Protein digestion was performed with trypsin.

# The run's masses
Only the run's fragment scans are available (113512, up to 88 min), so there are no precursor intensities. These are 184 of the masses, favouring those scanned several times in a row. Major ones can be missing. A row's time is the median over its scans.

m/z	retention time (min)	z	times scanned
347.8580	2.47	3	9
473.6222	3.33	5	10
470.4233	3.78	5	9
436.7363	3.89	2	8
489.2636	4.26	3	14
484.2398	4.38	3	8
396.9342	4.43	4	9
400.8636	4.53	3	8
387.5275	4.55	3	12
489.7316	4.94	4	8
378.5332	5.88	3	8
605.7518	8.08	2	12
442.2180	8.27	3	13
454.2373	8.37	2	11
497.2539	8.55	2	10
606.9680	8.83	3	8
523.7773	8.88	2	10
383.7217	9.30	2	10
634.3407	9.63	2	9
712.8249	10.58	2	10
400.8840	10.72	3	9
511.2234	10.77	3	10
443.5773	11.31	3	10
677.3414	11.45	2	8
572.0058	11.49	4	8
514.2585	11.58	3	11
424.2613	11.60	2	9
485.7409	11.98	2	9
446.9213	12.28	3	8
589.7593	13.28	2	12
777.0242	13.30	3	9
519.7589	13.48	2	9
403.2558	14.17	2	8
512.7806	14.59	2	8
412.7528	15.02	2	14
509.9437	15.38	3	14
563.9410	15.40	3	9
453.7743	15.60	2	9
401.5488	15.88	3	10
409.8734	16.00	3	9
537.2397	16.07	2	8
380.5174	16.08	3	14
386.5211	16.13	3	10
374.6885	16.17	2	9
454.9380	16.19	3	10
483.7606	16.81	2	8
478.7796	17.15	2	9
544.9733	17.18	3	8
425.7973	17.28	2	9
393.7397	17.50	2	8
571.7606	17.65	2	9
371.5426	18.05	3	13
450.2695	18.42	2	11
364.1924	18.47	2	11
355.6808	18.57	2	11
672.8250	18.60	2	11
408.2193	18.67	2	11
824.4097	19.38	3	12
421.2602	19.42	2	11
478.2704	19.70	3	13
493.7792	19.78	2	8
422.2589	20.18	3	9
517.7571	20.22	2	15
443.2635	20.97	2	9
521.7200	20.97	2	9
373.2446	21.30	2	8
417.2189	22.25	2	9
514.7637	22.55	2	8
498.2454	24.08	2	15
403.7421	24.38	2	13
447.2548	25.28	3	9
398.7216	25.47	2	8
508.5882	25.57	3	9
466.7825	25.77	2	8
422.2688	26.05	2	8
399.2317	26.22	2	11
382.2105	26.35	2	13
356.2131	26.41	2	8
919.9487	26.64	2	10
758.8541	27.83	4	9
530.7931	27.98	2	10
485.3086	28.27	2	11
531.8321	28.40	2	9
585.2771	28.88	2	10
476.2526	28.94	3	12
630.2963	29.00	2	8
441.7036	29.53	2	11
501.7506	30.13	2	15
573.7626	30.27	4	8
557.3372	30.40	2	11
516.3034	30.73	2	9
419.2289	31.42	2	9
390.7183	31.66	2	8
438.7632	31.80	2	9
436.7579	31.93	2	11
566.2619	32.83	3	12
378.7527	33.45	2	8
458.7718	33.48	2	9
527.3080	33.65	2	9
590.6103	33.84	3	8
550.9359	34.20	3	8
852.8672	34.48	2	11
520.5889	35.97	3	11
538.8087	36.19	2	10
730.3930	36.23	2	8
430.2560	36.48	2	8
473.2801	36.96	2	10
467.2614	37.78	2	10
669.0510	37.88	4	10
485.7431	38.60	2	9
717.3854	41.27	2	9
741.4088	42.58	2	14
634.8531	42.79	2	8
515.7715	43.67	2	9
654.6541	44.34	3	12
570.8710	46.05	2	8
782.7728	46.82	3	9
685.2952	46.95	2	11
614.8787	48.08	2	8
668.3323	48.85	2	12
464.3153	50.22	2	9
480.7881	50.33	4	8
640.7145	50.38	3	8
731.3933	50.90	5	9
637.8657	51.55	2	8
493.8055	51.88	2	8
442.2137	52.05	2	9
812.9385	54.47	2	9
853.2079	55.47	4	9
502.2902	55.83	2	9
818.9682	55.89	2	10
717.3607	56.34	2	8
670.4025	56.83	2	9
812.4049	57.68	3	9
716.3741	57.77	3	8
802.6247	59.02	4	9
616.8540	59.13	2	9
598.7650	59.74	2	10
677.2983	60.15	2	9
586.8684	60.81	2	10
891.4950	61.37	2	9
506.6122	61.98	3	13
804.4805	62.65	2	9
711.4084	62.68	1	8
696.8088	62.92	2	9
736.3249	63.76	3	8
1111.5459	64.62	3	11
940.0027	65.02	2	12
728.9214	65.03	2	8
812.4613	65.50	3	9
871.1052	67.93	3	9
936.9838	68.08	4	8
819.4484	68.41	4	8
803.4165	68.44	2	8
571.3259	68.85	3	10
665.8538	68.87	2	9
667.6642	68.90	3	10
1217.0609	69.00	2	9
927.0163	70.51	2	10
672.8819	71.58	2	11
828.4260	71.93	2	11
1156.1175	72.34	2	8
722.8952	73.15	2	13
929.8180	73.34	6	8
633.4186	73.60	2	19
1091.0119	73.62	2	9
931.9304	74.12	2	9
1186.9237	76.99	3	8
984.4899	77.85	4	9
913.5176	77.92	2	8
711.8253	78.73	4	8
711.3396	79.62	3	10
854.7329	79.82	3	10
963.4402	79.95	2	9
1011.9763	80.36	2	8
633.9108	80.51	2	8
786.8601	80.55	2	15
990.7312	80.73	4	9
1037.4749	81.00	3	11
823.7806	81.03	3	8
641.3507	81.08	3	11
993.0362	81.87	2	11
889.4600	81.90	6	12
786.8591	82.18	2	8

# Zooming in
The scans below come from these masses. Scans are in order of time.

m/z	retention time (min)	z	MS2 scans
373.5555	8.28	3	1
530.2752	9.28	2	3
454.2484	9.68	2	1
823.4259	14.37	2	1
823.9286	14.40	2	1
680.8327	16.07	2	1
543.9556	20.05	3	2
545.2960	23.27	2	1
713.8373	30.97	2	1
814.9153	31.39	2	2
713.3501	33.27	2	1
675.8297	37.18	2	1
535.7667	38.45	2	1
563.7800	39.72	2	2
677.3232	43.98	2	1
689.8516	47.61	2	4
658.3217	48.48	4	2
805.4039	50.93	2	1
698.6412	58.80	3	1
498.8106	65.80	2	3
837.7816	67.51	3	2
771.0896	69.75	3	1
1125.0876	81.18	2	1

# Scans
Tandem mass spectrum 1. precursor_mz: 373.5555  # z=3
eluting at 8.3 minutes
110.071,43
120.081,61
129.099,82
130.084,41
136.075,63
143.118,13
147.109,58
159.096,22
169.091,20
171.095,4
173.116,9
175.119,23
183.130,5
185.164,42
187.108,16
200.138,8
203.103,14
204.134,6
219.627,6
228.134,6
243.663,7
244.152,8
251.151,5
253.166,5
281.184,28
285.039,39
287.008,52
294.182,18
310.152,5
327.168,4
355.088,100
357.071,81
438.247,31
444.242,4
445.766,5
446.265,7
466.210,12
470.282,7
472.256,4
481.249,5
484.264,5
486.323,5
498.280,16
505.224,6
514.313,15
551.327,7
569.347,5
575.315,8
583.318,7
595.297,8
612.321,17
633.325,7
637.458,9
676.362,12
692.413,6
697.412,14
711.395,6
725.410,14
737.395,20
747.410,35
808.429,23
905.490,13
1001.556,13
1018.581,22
Shortlist:
1. LVPAGELPGHK via the M+1 peak	uncertain, 60%
Peaks accounted for:
H immonium	110.07
a2	185.16
y1-NH3	130.08
y4	438.25
y8	808.43
y7	737.40
y9	905.49
y5	551.33
y4^2	219.63
y9-H2O^2	444.24

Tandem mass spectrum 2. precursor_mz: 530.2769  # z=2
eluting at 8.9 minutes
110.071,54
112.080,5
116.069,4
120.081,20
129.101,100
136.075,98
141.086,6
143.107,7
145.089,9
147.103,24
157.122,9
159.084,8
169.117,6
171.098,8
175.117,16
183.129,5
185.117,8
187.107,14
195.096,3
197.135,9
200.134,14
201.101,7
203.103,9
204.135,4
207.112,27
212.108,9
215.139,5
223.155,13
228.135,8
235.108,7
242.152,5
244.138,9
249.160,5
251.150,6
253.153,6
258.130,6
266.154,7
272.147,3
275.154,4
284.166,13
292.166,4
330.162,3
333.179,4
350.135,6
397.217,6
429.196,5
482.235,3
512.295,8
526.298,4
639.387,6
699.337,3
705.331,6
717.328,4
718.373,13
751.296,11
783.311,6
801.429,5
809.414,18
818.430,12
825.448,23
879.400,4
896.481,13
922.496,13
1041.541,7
Shortlist:
1. YADALEIHK	secure, 99%
Peaks accounted for:
y1-H2O	129.10
Y immonium	136.08
H immonium	110.07
a2	207.11
y7	825.45
y8	896.48
b2	235.11
y5	639.39
b3	350.14
int. DALE	429.20
y4	526.30

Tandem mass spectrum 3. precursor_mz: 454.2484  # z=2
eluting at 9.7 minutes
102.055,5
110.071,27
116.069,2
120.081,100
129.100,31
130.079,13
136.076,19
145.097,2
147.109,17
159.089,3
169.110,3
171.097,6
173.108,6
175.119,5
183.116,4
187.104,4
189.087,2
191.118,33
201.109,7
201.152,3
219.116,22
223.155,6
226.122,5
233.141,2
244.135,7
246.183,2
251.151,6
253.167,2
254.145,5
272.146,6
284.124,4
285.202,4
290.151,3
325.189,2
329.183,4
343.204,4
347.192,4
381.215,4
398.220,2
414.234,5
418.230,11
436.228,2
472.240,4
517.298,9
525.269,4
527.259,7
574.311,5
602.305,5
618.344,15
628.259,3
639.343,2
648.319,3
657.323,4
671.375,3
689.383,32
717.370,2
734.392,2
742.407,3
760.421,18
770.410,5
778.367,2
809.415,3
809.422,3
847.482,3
Shortlist:
1. FAATVAEAK	secure, 99%
Peaks accounted for:
F immonium	120.08
a2	191.12
y7	689.38
b2	219.12
y8	760.42
y6	618.34
y4	418.23
y5	517.30
E immonium	102.06
y3-H2O	329.18
y3	347.19
y7-H2O	671.38
y8-H2O	742.41
b3	290.15

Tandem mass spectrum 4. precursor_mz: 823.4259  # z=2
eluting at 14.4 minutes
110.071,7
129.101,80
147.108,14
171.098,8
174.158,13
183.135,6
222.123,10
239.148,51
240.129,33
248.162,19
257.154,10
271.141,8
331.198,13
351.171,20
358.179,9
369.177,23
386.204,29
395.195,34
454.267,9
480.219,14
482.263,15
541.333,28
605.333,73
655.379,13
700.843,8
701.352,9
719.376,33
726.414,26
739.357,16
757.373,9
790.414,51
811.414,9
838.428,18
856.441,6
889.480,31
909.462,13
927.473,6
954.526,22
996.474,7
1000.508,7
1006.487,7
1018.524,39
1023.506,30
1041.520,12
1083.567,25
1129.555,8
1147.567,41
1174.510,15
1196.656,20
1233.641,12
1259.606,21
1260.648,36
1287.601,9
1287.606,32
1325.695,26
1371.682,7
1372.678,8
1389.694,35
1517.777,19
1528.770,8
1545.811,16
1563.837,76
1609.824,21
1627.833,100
Shortlist:
1. QKELEEVANPIM(ox)TK	secure, 99%
Peaks accounted for:
y1-H2O	129.10
y5	605.33
y7	790.41
b2-H2O	239.15
y10	1147.57
y9	1018.52
y11	1260.65
y12	1389.69
y3	395.20
y6	719.38
y8	889.48
b9-H2O	1023.51
b3	386.20
y5-CH4SO	541.33
y7-CH4SO	726.41
y12-CH4SO	1325.70
y10-CH4SO	1083.57
b3-NH3	369.18
y9-CH4SO	954.53
y11-CH4SO	1196.66
y2	248.16
y13	1517.78
b7-H2O	838.43
b6-H2O	739.36
b4-NH3	482.26
b8-H2O	909.46
y3-CH4SO	331.20
y6-CH4SO	655.38
b9	1041.52
b11-H2O	1233.64
int. PIM(ox)	358.18
b6	757.37
y10-H2O	1129.56
y12-NH3	1372.68
y9-H2O	1000.51
y12-H2O	1371.68
b7	856.44
b8	927.47

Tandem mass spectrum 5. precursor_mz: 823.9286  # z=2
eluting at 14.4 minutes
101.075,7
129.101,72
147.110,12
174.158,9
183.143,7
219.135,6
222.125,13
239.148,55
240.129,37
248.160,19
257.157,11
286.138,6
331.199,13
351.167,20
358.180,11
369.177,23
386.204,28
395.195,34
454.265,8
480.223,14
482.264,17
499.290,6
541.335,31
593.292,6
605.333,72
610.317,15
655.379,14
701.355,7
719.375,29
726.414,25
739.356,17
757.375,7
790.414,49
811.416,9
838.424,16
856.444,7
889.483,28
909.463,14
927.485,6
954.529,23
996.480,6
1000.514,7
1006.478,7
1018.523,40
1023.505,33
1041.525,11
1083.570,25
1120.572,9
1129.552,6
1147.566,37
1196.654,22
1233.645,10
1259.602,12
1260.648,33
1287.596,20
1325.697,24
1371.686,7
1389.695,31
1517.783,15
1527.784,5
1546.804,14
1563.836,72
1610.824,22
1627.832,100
Shortlist:
1. QKELEEVANPIM(ox)TK via the M+1 peak	secure, 99%
Peaks accounted for:
y5	605.33
y1-H2O	129.10
b2-H2O	239.15
y7	790.41
y9	1018.52
y10	1147.57
y3	395.20
y11	1260.65
b9-H2O	1023.51
y5-CH4SO	541.34
y12	1389.70
y6	719.38
y8	889.48
b3	386.20
y10-CH4SO	1083.57
y7-CH4SO	726.41
y12-CH4SO	1325.70
b3-NH3	369.18
y9-CH4SO	954.53
y11-CH4SO	1196.65
y2	248.16
b4-NH3	482.26
b6-H2O	739.36
b7-H2O	838.42
y13	1517.78
b5-H2O	610.32
b8-H2O	909.46
y6-CH4SO	655.38
y3-CH4SO	331.20
int. PIM(ox)	358.18
b2	257.16
b9	1041.53
b11-H2O	1233.65
b10-H2O	1120.57
b6	757.38
b7	856.44
y12-H2O	1371.69
y9-H2O	1000.51
y10-H2O	1129.55
b8	927.49
b4	499.29

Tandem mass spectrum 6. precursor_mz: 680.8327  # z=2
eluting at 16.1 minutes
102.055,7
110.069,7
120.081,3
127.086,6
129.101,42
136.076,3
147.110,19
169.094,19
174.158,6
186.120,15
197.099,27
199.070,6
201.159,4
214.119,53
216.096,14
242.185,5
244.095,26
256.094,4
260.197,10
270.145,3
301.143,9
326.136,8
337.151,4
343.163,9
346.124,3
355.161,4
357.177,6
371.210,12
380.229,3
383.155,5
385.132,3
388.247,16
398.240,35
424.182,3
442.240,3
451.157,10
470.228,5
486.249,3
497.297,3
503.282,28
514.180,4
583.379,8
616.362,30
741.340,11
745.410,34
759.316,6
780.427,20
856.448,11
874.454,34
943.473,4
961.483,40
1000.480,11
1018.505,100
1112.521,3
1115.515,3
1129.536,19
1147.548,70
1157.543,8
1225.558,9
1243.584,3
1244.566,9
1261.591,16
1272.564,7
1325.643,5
Shortlist:
1. VNEGSEELDQLK	secure, 99%
Peaks accounted for:
y9	1018.51
y10	1147.55
b2	214.12
y1-H2O	129.10
y8	961.48
y6	745.41
y7	874.45
y5	616.36
y4	503.28
int. NE	244.10
y10-H2O	1129.54
y11	1261.59
int. NE-CO	216.10
y7-H2O	856.45
y2	260.20
y11-NH3	1244.57
b3	343.16
b3-NH3	326.14
E immonium	102.06
int. LDQ	357.18
y2-H2O	242.19
b4-NH3	383.16
y8-H2O	943.47
y11-H2O	1243.58
int. SEE	346.12

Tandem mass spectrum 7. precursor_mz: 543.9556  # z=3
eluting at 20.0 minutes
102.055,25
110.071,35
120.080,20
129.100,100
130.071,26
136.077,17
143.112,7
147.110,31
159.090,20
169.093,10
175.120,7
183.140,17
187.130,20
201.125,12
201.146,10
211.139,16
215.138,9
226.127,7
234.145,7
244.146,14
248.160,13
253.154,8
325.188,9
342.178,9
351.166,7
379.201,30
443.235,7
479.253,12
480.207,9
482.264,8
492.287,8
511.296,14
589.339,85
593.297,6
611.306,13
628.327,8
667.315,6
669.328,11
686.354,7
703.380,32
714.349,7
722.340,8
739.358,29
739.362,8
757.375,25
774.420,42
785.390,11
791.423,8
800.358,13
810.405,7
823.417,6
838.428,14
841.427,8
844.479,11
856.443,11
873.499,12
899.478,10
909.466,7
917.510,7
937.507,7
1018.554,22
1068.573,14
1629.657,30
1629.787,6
Compared with scan 4, this peptide measures about 15.99 Da lighter. Shared peaks include that scan's b6, b7 and y2. Moved by the same mass: scan 4's y3 to 379.20, y5 to 589.34, y6 to 703.38, y7 to 774.42, y8 to 873.50.
Shortlist:
1. QKELEEVANPIMTK	secure, 99%
Peaks accounted for:
y5	589.34
y7	774.42
y6	703.38
y1	147.11
y3	379.20
E immonium	102.06
b6	757.38
b2-H2O^2	120.08
b7-H2O	838.43
y2	248.16
b5-NH3	611.31
y8	873.50
b7	856.44
int. NPI	325.19
b6-H2O	739.36
y4	492.29
b5	628.33
b4-NH3	482.26
b8-H2O	909.47
y6-NH3	686.35
int. PIMT	443.24

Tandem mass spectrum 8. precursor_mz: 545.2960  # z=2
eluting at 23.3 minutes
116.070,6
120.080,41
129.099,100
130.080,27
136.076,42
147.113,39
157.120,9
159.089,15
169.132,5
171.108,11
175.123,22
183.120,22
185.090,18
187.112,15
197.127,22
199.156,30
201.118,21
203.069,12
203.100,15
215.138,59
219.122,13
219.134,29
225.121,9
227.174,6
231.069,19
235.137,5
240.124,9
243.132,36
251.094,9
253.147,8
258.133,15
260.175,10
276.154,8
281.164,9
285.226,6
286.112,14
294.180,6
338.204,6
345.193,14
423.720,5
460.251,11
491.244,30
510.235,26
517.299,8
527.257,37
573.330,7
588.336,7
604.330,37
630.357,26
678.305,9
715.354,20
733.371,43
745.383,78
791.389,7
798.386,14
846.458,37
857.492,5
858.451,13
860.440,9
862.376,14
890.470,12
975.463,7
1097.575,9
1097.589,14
Shortlist:
1. ELLELSQEK via the M+1 peak	secure, 99%
Peaks accounted for:
a2	215.14
y6	733.37
y1	147.11
y7	846.46
y5	604.33
b2	243.13
y4	491.24
y6-H2O	715.35
b2-H2O	225.12
y2	276.15
b3-H2O	338.20

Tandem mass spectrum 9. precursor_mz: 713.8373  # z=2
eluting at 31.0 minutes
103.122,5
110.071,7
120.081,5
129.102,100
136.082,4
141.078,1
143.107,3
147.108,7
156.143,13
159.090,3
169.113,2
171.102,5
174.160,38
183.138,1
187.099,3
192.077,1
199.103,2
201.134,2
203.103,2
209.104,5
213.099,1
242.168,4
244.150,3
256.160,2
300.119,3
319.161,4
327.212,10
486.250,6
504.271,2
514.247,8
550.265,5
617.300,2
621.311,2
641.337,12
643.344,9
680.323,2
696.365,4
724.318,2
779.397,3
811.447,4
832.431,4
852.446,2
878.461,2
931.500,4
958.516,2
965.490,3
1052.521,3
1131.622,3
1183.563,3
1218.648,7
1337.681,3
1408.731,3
Shortlist:
1. ADSTSSVVDFVN(deam)GK	outside chance, 35%
Peaks accounted for:
y1-H2O	129.10
F immonium	120.08
y3	319.16
y10	1052.52
y9	965.49
y7	779.40
y8	878.46
y6	680.32

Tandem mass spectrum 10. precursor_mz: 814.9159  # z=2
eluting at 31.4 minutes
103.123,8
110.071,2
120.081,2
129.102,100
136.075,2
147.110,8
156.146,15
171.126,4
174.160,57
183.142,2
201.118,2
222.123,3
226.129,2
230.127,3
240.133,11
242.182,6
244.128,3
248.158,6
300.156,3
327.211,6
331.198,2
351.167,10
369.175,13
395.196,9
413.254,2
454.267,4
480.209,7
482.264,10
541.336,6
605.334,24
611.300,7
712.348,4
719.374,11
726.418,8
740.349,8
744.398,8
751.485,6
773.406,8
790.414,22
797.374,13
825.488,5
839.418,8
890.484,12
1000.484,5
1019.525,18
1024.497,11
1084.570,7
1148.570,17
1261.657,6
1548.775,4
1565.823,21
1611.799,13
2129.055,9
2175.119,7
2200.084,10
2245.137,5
Relative to scan 4, this peptide measures about 17.02 Da lighter. Recurring here: scan 4's y2, y3, y5, y6 and y7. Moved by the same mass: scan 4's b3 to 369.18, b6 to 740.35, b7 to 839.42, b9 to 1024.50.
Shortlist:
1. (pyro)-QKELEEVANPIM(ox)TK	secure, 99%
Peaks accounted for:
y1-H2O	129.10
y5	605.33
y7	790.41
b3	369.18
y6	719.37
b2	240.13
b9	1024.50
b3-H2O	351.17
b4	482.26
y3	395.20
y1	147.11
y7-CH4SO	726.42
b7	839.42
b6	740.35
b5	611.30
y2	248.16
y5-CH4SO	541.34
a4	454.27
a6	712.35
int. EVA	300.16
b2-H2O	222.12
y3-CH4SO	331.20

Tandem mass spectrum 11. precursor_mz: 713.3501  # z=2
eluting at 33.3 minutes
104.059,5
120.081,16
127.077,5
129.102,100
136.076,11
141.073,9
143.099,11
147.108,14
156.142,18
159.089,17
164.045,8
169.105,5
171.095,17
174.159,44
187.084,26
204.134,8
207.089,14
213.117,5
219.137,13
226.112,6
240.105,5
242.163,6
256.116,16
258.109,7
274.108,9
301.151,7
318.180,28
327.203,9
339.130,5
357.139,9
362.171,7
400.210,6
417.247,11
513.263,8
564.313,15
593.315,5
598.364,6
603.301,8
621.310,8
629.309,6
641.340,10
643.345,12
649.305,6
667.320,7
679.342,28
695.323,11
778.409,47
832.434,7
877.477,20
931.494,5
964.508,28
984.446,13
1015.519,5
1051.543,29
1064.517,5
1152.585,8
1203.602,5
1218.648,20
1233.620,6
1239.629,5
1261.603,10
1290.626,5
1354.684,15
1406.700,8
Shortlist:
1. ADSTSSVVDFVNGK	probable, 90%
Peaks accounted for:
y1-H2O	129.10
y7	778.41
y10	1051.54
y6	679.34
y9	964.51
y3	318.18
y8	877.48
F immonium	120.08
y5	564.31
y4	417.25
b3	274.11
b4-H2O	357.14
y11	1152.59
y2	204.13
y3-NH3	301.15
int. VDF	362.17
y12	1239.63

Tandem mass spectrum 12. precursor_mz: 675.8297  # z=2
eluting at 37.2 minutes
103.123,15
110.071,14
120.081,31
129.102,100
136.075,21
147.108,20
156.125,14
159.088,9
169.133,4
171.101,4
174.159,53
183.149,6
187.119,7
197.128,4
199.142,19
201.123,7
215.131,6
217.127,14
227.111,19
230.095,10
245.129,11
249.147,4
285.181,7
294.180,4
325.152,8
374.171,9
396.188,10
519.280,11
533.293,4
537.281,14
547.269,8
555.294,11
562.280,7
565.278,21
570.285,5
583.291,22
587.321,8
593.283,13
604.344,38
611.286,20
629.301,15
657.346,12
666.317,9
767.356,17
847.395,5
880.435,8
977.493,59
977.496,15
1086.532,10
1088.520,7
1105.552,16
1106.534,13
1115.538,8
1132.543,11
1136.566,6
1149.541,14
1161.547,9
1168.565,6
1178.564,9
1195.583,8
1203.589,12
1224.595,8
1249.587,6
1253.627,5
Shortlist:
1. FPEPLTEENFK	secure, 99%
Peaks accounted for:
y1-H2O	129.10
y8	977.49
F immonium	120.08
y6	767.36
y9	1106.53
y10	1203.59
b2	245.13
b3	374.17
y7	880.44
y9-H2O	1088.52
y2	294.18

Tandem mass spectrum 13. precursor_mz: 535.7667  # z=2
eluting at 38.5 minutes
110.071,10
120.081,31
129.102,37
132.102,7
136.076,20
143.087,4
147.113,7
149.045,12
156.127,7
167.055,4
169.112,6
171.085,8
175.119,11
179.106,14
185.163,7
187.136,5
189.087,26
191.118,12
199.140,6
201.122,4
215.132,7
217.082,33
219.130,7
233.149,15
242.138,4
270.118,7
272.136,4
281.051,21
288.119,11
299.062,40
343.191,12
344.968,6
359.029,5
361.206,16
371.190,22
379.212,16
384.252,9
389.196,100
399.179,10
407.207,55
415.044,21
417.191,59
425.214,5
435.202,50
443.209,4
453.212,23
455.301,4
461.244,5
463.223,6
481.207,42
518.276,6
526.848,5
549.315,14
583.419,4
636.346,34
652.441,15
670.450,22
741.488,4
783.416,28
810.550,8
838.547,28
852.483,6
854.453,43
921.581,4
Shortlist:
1. SEAFSINFR	secure, 99%
Peaks accounted for:
y7	854.45
y5	636.35
b2	217.08
F immonium	120.08
y6	783.42
a2	189.09
y4	549.32
y1	175.12
b3	288.12

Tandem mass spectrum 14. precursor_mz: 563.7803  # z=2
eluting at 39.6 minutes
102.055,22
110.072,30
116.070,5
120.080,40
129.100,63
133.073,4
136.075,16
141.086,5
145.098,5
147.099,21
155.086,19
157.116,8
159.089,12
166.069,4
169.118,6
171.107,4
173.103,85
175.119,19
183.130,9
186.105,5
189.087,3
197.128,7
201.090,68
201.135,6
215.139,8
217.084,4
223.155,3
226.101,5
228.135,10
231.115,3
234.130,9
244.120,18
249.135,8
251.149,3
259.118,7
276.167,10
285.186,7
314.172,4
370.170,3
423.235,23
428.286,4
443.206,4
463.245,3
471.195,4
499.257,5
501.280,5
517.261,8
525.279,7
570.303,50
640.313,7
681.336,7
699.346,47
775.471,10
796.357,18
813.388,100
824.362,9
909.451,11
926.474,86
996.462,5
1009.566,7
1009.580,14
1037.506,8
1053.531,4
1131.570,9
Shortlist:
1. AELNEFFTR	secure, 99%
Peaks accounted for:
y6	813.39
y7	926.47
b2	201.09
y4	570.30
y5	699.35
F immonium	120.08
y3	423.24
E immonium	102.06
y1	175.12
y6-NH3	796.36
y7-NH3	909.45
int. LN	228.14
y2	276.17
y8-H2O	1037.51
y5-H2O	681.34
b3	314.17

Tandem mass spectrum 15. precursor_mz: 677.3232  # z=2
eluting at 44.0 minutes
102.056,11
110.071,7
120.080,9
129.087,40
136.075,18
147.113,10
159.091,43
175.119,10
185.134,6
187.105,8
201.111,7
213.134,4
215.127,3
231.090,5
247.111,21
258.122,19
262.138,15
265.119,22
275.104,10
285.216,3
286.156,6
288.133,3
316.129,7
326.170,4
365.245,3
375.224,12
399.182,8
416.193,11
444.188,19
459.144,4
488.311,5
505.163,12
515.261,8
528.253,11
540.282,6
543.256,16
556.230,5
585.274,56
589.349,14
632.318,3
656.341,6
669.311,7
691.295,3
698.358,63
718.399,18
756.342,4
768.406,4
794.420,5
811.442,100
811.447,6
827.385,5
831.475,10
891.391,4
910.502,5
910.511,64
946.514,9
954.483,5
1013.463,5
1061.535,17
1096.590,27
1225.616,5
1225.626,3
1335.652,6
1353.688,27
Shortlist:
1. EYDDLETIIDK	secure, 99%
Peaks accounted for:
a2	265.12
y6	718.40
Y immonium	136.08
y9	1061.54
y2	262.14
y5	589.35
b4-H2O	505.16
y3	375.22
a1	102.06
y7	831.48
y1	147.11
b2-H2O	275.10
y8	946.51
y4	488.31

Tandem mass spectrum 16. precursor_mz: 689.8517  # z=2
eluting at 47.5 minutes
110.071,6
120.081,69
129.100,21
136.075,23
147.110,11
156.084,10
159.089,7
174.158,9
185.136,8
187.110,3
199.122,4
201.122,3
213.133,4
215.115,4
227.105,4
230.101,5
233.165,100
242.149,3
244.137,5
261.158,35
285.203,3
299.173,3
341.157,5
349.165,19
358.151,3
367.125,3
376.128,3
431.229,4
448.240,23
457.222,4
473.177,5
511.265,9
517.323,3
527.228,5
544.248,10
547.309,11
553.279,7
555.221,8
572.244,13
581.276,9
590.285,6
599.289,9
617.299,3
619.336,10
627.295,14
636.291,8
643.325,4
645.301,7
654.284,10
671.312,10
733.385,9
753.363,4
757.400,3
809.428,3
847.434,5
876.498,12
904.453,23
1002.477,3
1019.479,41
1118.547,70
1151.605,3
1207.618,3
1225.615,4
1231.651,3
Shortlist:
1. FIVDGNWVVSDK	secure, 99%
Peaks accounted for:
a2	233.17
y10	1118.55
F immonium	120.08
y9	1019.48
b2	261.16
y4	448.24
y8	904.45
y3	349.17
y5	547.31
y6	733.39
W immonium	159.09
int. DGNW	473.18
y7	847.43
int. GNWV	457.22
int. GNW	358.15

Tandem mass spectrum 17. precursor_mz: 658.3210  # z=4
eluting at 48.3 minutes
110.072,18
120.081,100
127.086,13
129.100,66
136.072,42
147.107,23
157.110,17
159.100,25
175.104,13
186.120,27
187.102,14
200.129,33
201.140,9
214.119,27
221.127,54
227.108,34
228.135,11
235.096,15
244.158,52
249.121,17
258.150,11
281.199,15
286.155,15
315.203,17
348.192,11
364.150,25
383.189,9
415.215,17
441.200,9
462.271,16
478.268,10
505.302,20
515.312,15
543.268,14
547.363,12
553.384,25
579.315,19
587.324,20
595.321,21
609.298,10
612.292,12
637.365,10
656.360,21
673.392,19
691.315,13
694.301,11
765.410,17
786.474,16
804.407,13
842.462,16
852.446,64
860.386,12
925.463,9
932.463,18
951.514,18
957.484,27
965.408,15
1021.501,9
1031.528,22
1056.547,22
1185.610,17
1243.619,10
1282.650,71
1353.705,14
Shortlist:
1. SM(ox)KPM(ox)SVDGVNVAPEVDSVLQHMK	probable, 90%
Peaks accounted for:
y11	1282.65
y8	957.48
y9	1056.55
y5	656.36
H immonium	110.07
y3	415.22
y10	1185.61
y7	842.46
b9	965.41
y4	543.27
y12	1353.71
b6	694.30

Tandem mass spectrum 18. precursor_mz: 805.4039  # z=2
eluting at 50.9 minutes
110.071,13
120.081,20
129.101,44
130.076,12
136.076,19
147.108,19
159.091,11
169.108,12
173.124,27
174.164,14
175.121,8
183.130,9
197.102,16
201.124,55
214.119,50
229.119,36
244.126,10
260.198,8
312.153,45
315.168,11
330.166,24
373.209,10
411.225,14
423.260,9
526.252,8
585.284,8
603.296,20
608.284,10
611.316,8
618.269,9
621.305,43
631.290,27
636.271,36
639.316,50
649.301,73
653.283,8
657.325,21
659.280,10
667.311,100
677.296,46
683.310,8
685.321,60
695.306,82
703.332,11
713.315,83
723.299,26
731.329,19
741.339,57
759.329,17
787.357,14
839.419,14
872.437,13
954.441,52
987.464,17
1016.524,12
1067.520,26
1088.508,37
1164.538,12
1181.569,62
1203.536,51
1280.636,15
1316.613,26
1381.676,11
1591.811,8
Shortlist:
1. DLTVNIDESFETVK	secure, 99%
Peaks accounted for:
y10	1181.57
a2	201.12
y8	954.44
b3-H2O	312.15
y1-H2O	129.10
b2	229.12
y9	1067.52
b3	330.17
F immonium	120.08
b9	987.46
y11	1280.64
y7	839.42
b4-H2O	411.23
y10-NH3	1164.54
int. TVN	315.17
y12	1381.68
b5-NH3	526.25

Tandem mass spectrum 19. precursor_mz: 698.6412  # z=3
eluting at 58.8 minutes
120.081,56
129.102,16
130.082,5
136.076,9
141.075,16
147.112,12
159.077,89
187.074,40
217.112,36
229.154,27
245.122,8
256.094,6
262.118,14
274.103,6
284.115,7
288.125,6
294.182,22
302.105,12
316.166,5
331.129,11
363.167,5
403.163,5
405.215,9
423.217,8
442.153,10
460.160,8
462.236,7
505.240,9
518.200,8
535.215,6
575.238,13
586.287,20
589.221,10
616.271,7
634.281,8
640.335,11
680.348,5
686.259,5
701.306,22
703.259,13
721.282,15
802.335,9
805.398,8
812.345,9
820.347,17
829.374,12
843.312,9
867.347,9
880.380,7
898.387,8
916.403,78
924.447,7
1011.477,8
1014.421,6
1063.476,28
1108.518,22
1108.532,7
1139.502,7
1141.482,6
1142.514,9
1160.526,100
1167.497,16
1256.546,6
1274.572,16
Shortlist:
1. DADGTFNVNPFSQDYEFK	secure, 99%
Peaks accounted for:
y9	1160.53
a2	159.08
y7	916.40
F immonium	120.08
b2	187.07
y8	1063.48
y2	294.18
y5	701.31
y4	586.29
b8	820.35
y1-H2O	129.10
y10	1274.57
b7	721.28
int. FN	262.12
b7-H2O	703.26
y6	829.37
y1	147.11
b5-H2O	442.15
b6-H2O	589.22
y9-H2O	1142.51
Y immonium	136.08
y3-H2O	405.22
y6-NH3	812.35
b8-H2O	802.34
y7-H2O	898.39
b5	460.16
int. TFNV	462.24
b10-NH3	1014.42
a3	274.10
y10-H2O	1256.55
int. TFN	363.17

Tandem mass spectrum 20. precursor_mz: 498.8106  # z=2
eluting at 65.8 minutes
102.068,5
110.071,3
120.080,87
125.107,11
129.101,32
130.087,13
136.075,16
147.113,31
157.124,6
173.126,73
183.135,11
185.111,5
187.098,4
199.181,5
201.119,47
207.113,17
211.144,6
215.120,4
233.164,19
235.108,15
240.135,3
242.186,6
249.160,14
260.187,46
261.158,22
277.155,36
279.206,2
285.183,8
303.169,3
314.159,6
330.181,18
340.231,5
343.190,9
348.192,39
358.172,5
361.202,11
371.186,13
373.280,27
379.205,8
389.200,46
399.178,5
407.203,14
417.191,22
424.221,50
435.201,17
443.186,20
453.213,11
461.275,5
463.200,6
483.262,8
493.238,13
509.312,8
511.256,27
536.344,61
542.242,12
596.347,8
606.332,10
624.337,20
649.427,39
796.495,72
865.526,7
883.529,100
Shortlist:
1. LSFLYLLK	secure, 99%
Peaks accounted for:
y7	883.53
F immonium	120.08
a2	173.13
y6	796.50
y4	536.34
int. FLY	424.22
y5	649.43
b3	348.19
int. LY	277.16
y1-H2O	129.10
y1	147.11
y3	373.28
int. SFLY	511.26
int. FL	261.16
b5	624.34
int. FL-CO	233.16
b3-H2O	330.18
int. SF-CO	207.11
Y immonium	136.08
int. SF	235.11
int. LY-CO	249.16
y1-NH3	130.09
b5-H2O	606.33
a5	596.35
y2-H2O	242.19
b4	461.28

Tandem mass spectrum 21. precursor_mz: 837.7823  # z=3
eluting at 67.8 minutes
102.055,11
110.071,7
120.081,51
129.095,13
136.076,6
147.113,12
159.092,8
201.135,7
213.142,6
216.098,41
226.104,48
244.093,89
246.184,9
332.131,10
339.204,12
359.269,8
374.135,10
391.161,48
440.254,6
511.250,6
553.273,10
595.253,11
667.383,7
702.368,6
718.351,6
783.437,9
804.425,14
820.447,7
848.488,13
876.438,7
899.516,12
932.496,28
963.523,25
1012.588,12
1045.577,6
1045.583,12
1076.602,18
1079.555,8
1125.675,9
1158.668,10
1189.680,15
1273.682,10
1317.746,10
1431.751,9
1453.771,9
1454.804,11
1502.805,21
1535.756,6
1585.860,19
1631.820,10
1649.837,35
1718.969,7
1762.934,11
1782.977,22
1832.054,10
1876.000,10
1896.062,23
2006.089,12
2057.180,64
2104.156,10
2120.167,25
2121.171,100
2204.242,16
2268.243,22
Shortlist:
1. NEFPQLTVQHQLIDSAAM(ox)ILVK	secure, 99%
Peaks accounted for:
y19	2121.17
b2	244.09
y19-CH4SO	2057.18
F immonium	120.08
b3	391.16
a2	216.10
y9	963.52
y17	1896.06
y16	1782.98
y20	2268.24
y10	1076.60
y20-CH4SO	2204.24
y11	1189.68
y8	848.49
int. PQL	339.20
y9-CH4SO	899.52
y1	147.11
E immonium	102.06
y13	1454.80
y19-NH3	2104.16
y17-CH4SO	1832.05
b3-NH3	374.14
y12	1317.75
y2	246.18
y3	359.27
H immonium	110.07
y16-CH4SO	1718.97

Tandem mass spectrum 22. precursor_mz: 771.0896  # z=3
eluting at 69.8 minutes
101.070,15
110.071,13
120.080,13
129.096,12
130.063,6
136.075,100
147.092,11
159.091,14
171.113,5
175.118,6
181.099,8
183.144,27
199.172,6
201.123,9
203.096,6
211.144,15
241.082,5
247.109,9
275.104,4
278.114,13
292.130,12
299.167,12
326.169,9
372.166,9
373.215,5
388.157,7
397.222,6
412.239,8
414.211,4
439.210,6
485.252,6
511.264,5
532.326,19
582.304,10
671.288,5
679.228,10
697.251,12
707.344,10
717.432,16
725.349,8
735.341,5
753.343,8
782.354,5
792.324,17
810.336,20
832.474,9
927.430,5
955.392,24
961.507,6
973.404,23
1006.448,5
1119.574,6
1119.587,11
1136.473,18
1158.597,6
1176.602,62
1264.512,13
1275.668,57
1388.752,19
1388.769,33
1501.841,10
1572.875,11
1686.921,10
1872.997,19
Shortlist:
1. LDPLWNAIIVGGTEDGKPFLR	secure, 98%
Peaks accounted for:
y11	1176.60
y12	1275.67
y4	532.33
y17	1873.00
y13	1388.75
y6	717.43
W immonium	159.09
F immonium	120.08
y15	1572.88
y14	1501.84
int. PLWNA	582.30
y16	1686.92
b3	326.17
y7	832.47
a2	201.12
int. WNA	372.17
int. LWNA	485.25
y11-H2O	1158.60
y8	961.51
y1	175.12
int. PLW	397.22
y10	1119.57
int. PLWN	511.26
int. LWN	414.21

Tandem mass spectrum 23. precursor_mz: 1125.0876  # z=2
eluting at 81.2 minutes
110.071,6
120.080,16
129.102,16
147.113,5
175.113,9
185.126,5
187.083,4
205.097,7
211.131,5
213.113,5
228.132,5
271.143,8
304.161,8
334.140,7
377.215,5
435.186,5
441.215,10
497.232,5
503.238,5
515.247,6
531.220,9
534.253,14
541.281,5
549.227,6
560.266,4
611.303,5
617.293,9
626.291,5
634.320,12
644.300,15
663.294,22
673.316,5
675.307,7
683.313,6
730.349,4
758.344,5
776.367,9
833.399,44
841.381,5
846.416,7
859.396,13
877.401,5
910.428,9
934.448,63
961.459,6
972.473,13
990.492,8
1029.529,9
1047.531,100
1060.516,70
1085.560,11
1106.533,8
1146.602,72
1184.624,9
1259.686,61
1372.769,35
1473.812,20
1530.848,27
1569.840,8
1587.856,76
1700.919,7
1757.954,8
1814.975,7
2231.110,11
Shortlist:
1. FGETGGLGGTLLVLTGIETEER	secure, 99%
Peaks accounted for:
y9	1047.53
y15	1587.86
y10	1146.60
y8	934.45
y11	1259.69
y7	833.40
y12	1372.77
y14	1530.85
y5	663.29
b16	1473.81
F immonium	120.08
b7-H2O	644.30
y4	534.25
b11-H2O	972.47
b10-H2O	859.40
b12-H2O	1085.56
b13-H2O	1184.62
b9	776.37
y9-H2O	1029.53
b6-H2O	531.22
y17	1757.95
b11	990.49
y2	304.16
y15-H2O	1569.84
y16	1700.92
y18	1814.98
b2	205.10
b3	334.14
b6	549.23
b9-H2O	758.34
b10	877.40
int. GGL	228.13
b4	435.19
b2-H2O	187.08

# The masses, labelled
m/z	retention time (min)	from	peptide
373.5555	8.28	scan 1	LVPAGELPGHK via the M+1 peak (uncertain)
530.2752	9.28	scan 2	YADALEIHK
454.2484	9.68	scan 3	FAATVAEAK
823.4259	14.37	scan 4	QKELEEVANPIM(ox)TK
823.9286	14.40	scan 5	QKELEEVANPIM(ox)TK via the M+1 peak
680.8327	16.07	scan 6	VNEGSEELDQLK
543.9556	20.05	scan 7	QKELEEVANPIMTK
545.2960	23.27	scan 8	ELLELSQEK via the M+1 peak
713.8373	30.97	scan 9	ADSTSSVVDFVN(deam)GK (only a guess)
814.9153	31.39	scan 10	(pyro)-QKELEEVANPIM(ox)TK
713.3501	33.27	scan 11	ADSTSSVVDFVNGK
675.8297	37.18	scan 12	FPEPLTEENFK
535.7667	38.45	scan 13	SEAFSINFR
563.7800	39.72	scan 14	AELNEFFTR
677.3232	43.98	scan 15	EYDDLETIIDK
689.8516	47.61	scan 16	FIVDGNWVVSDK
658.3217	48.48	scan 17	SM(ox)KPM(ox)SVDGVNVAPEVDSVLQHMK
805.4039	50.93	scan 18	DLTVNIDESFETVK
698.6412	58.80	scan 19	DADGTFNVNPFSQDYEFK
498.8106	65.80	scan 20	LSFLYLLK
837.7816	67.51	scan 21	NEFPQLTVQHQLIDSAAM(ox)ILVK
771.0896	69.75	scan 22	LDPLWNAIIVGGTEDGKPFLR
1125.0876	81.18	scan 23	FGETGGLGGTLLVLTGIETEER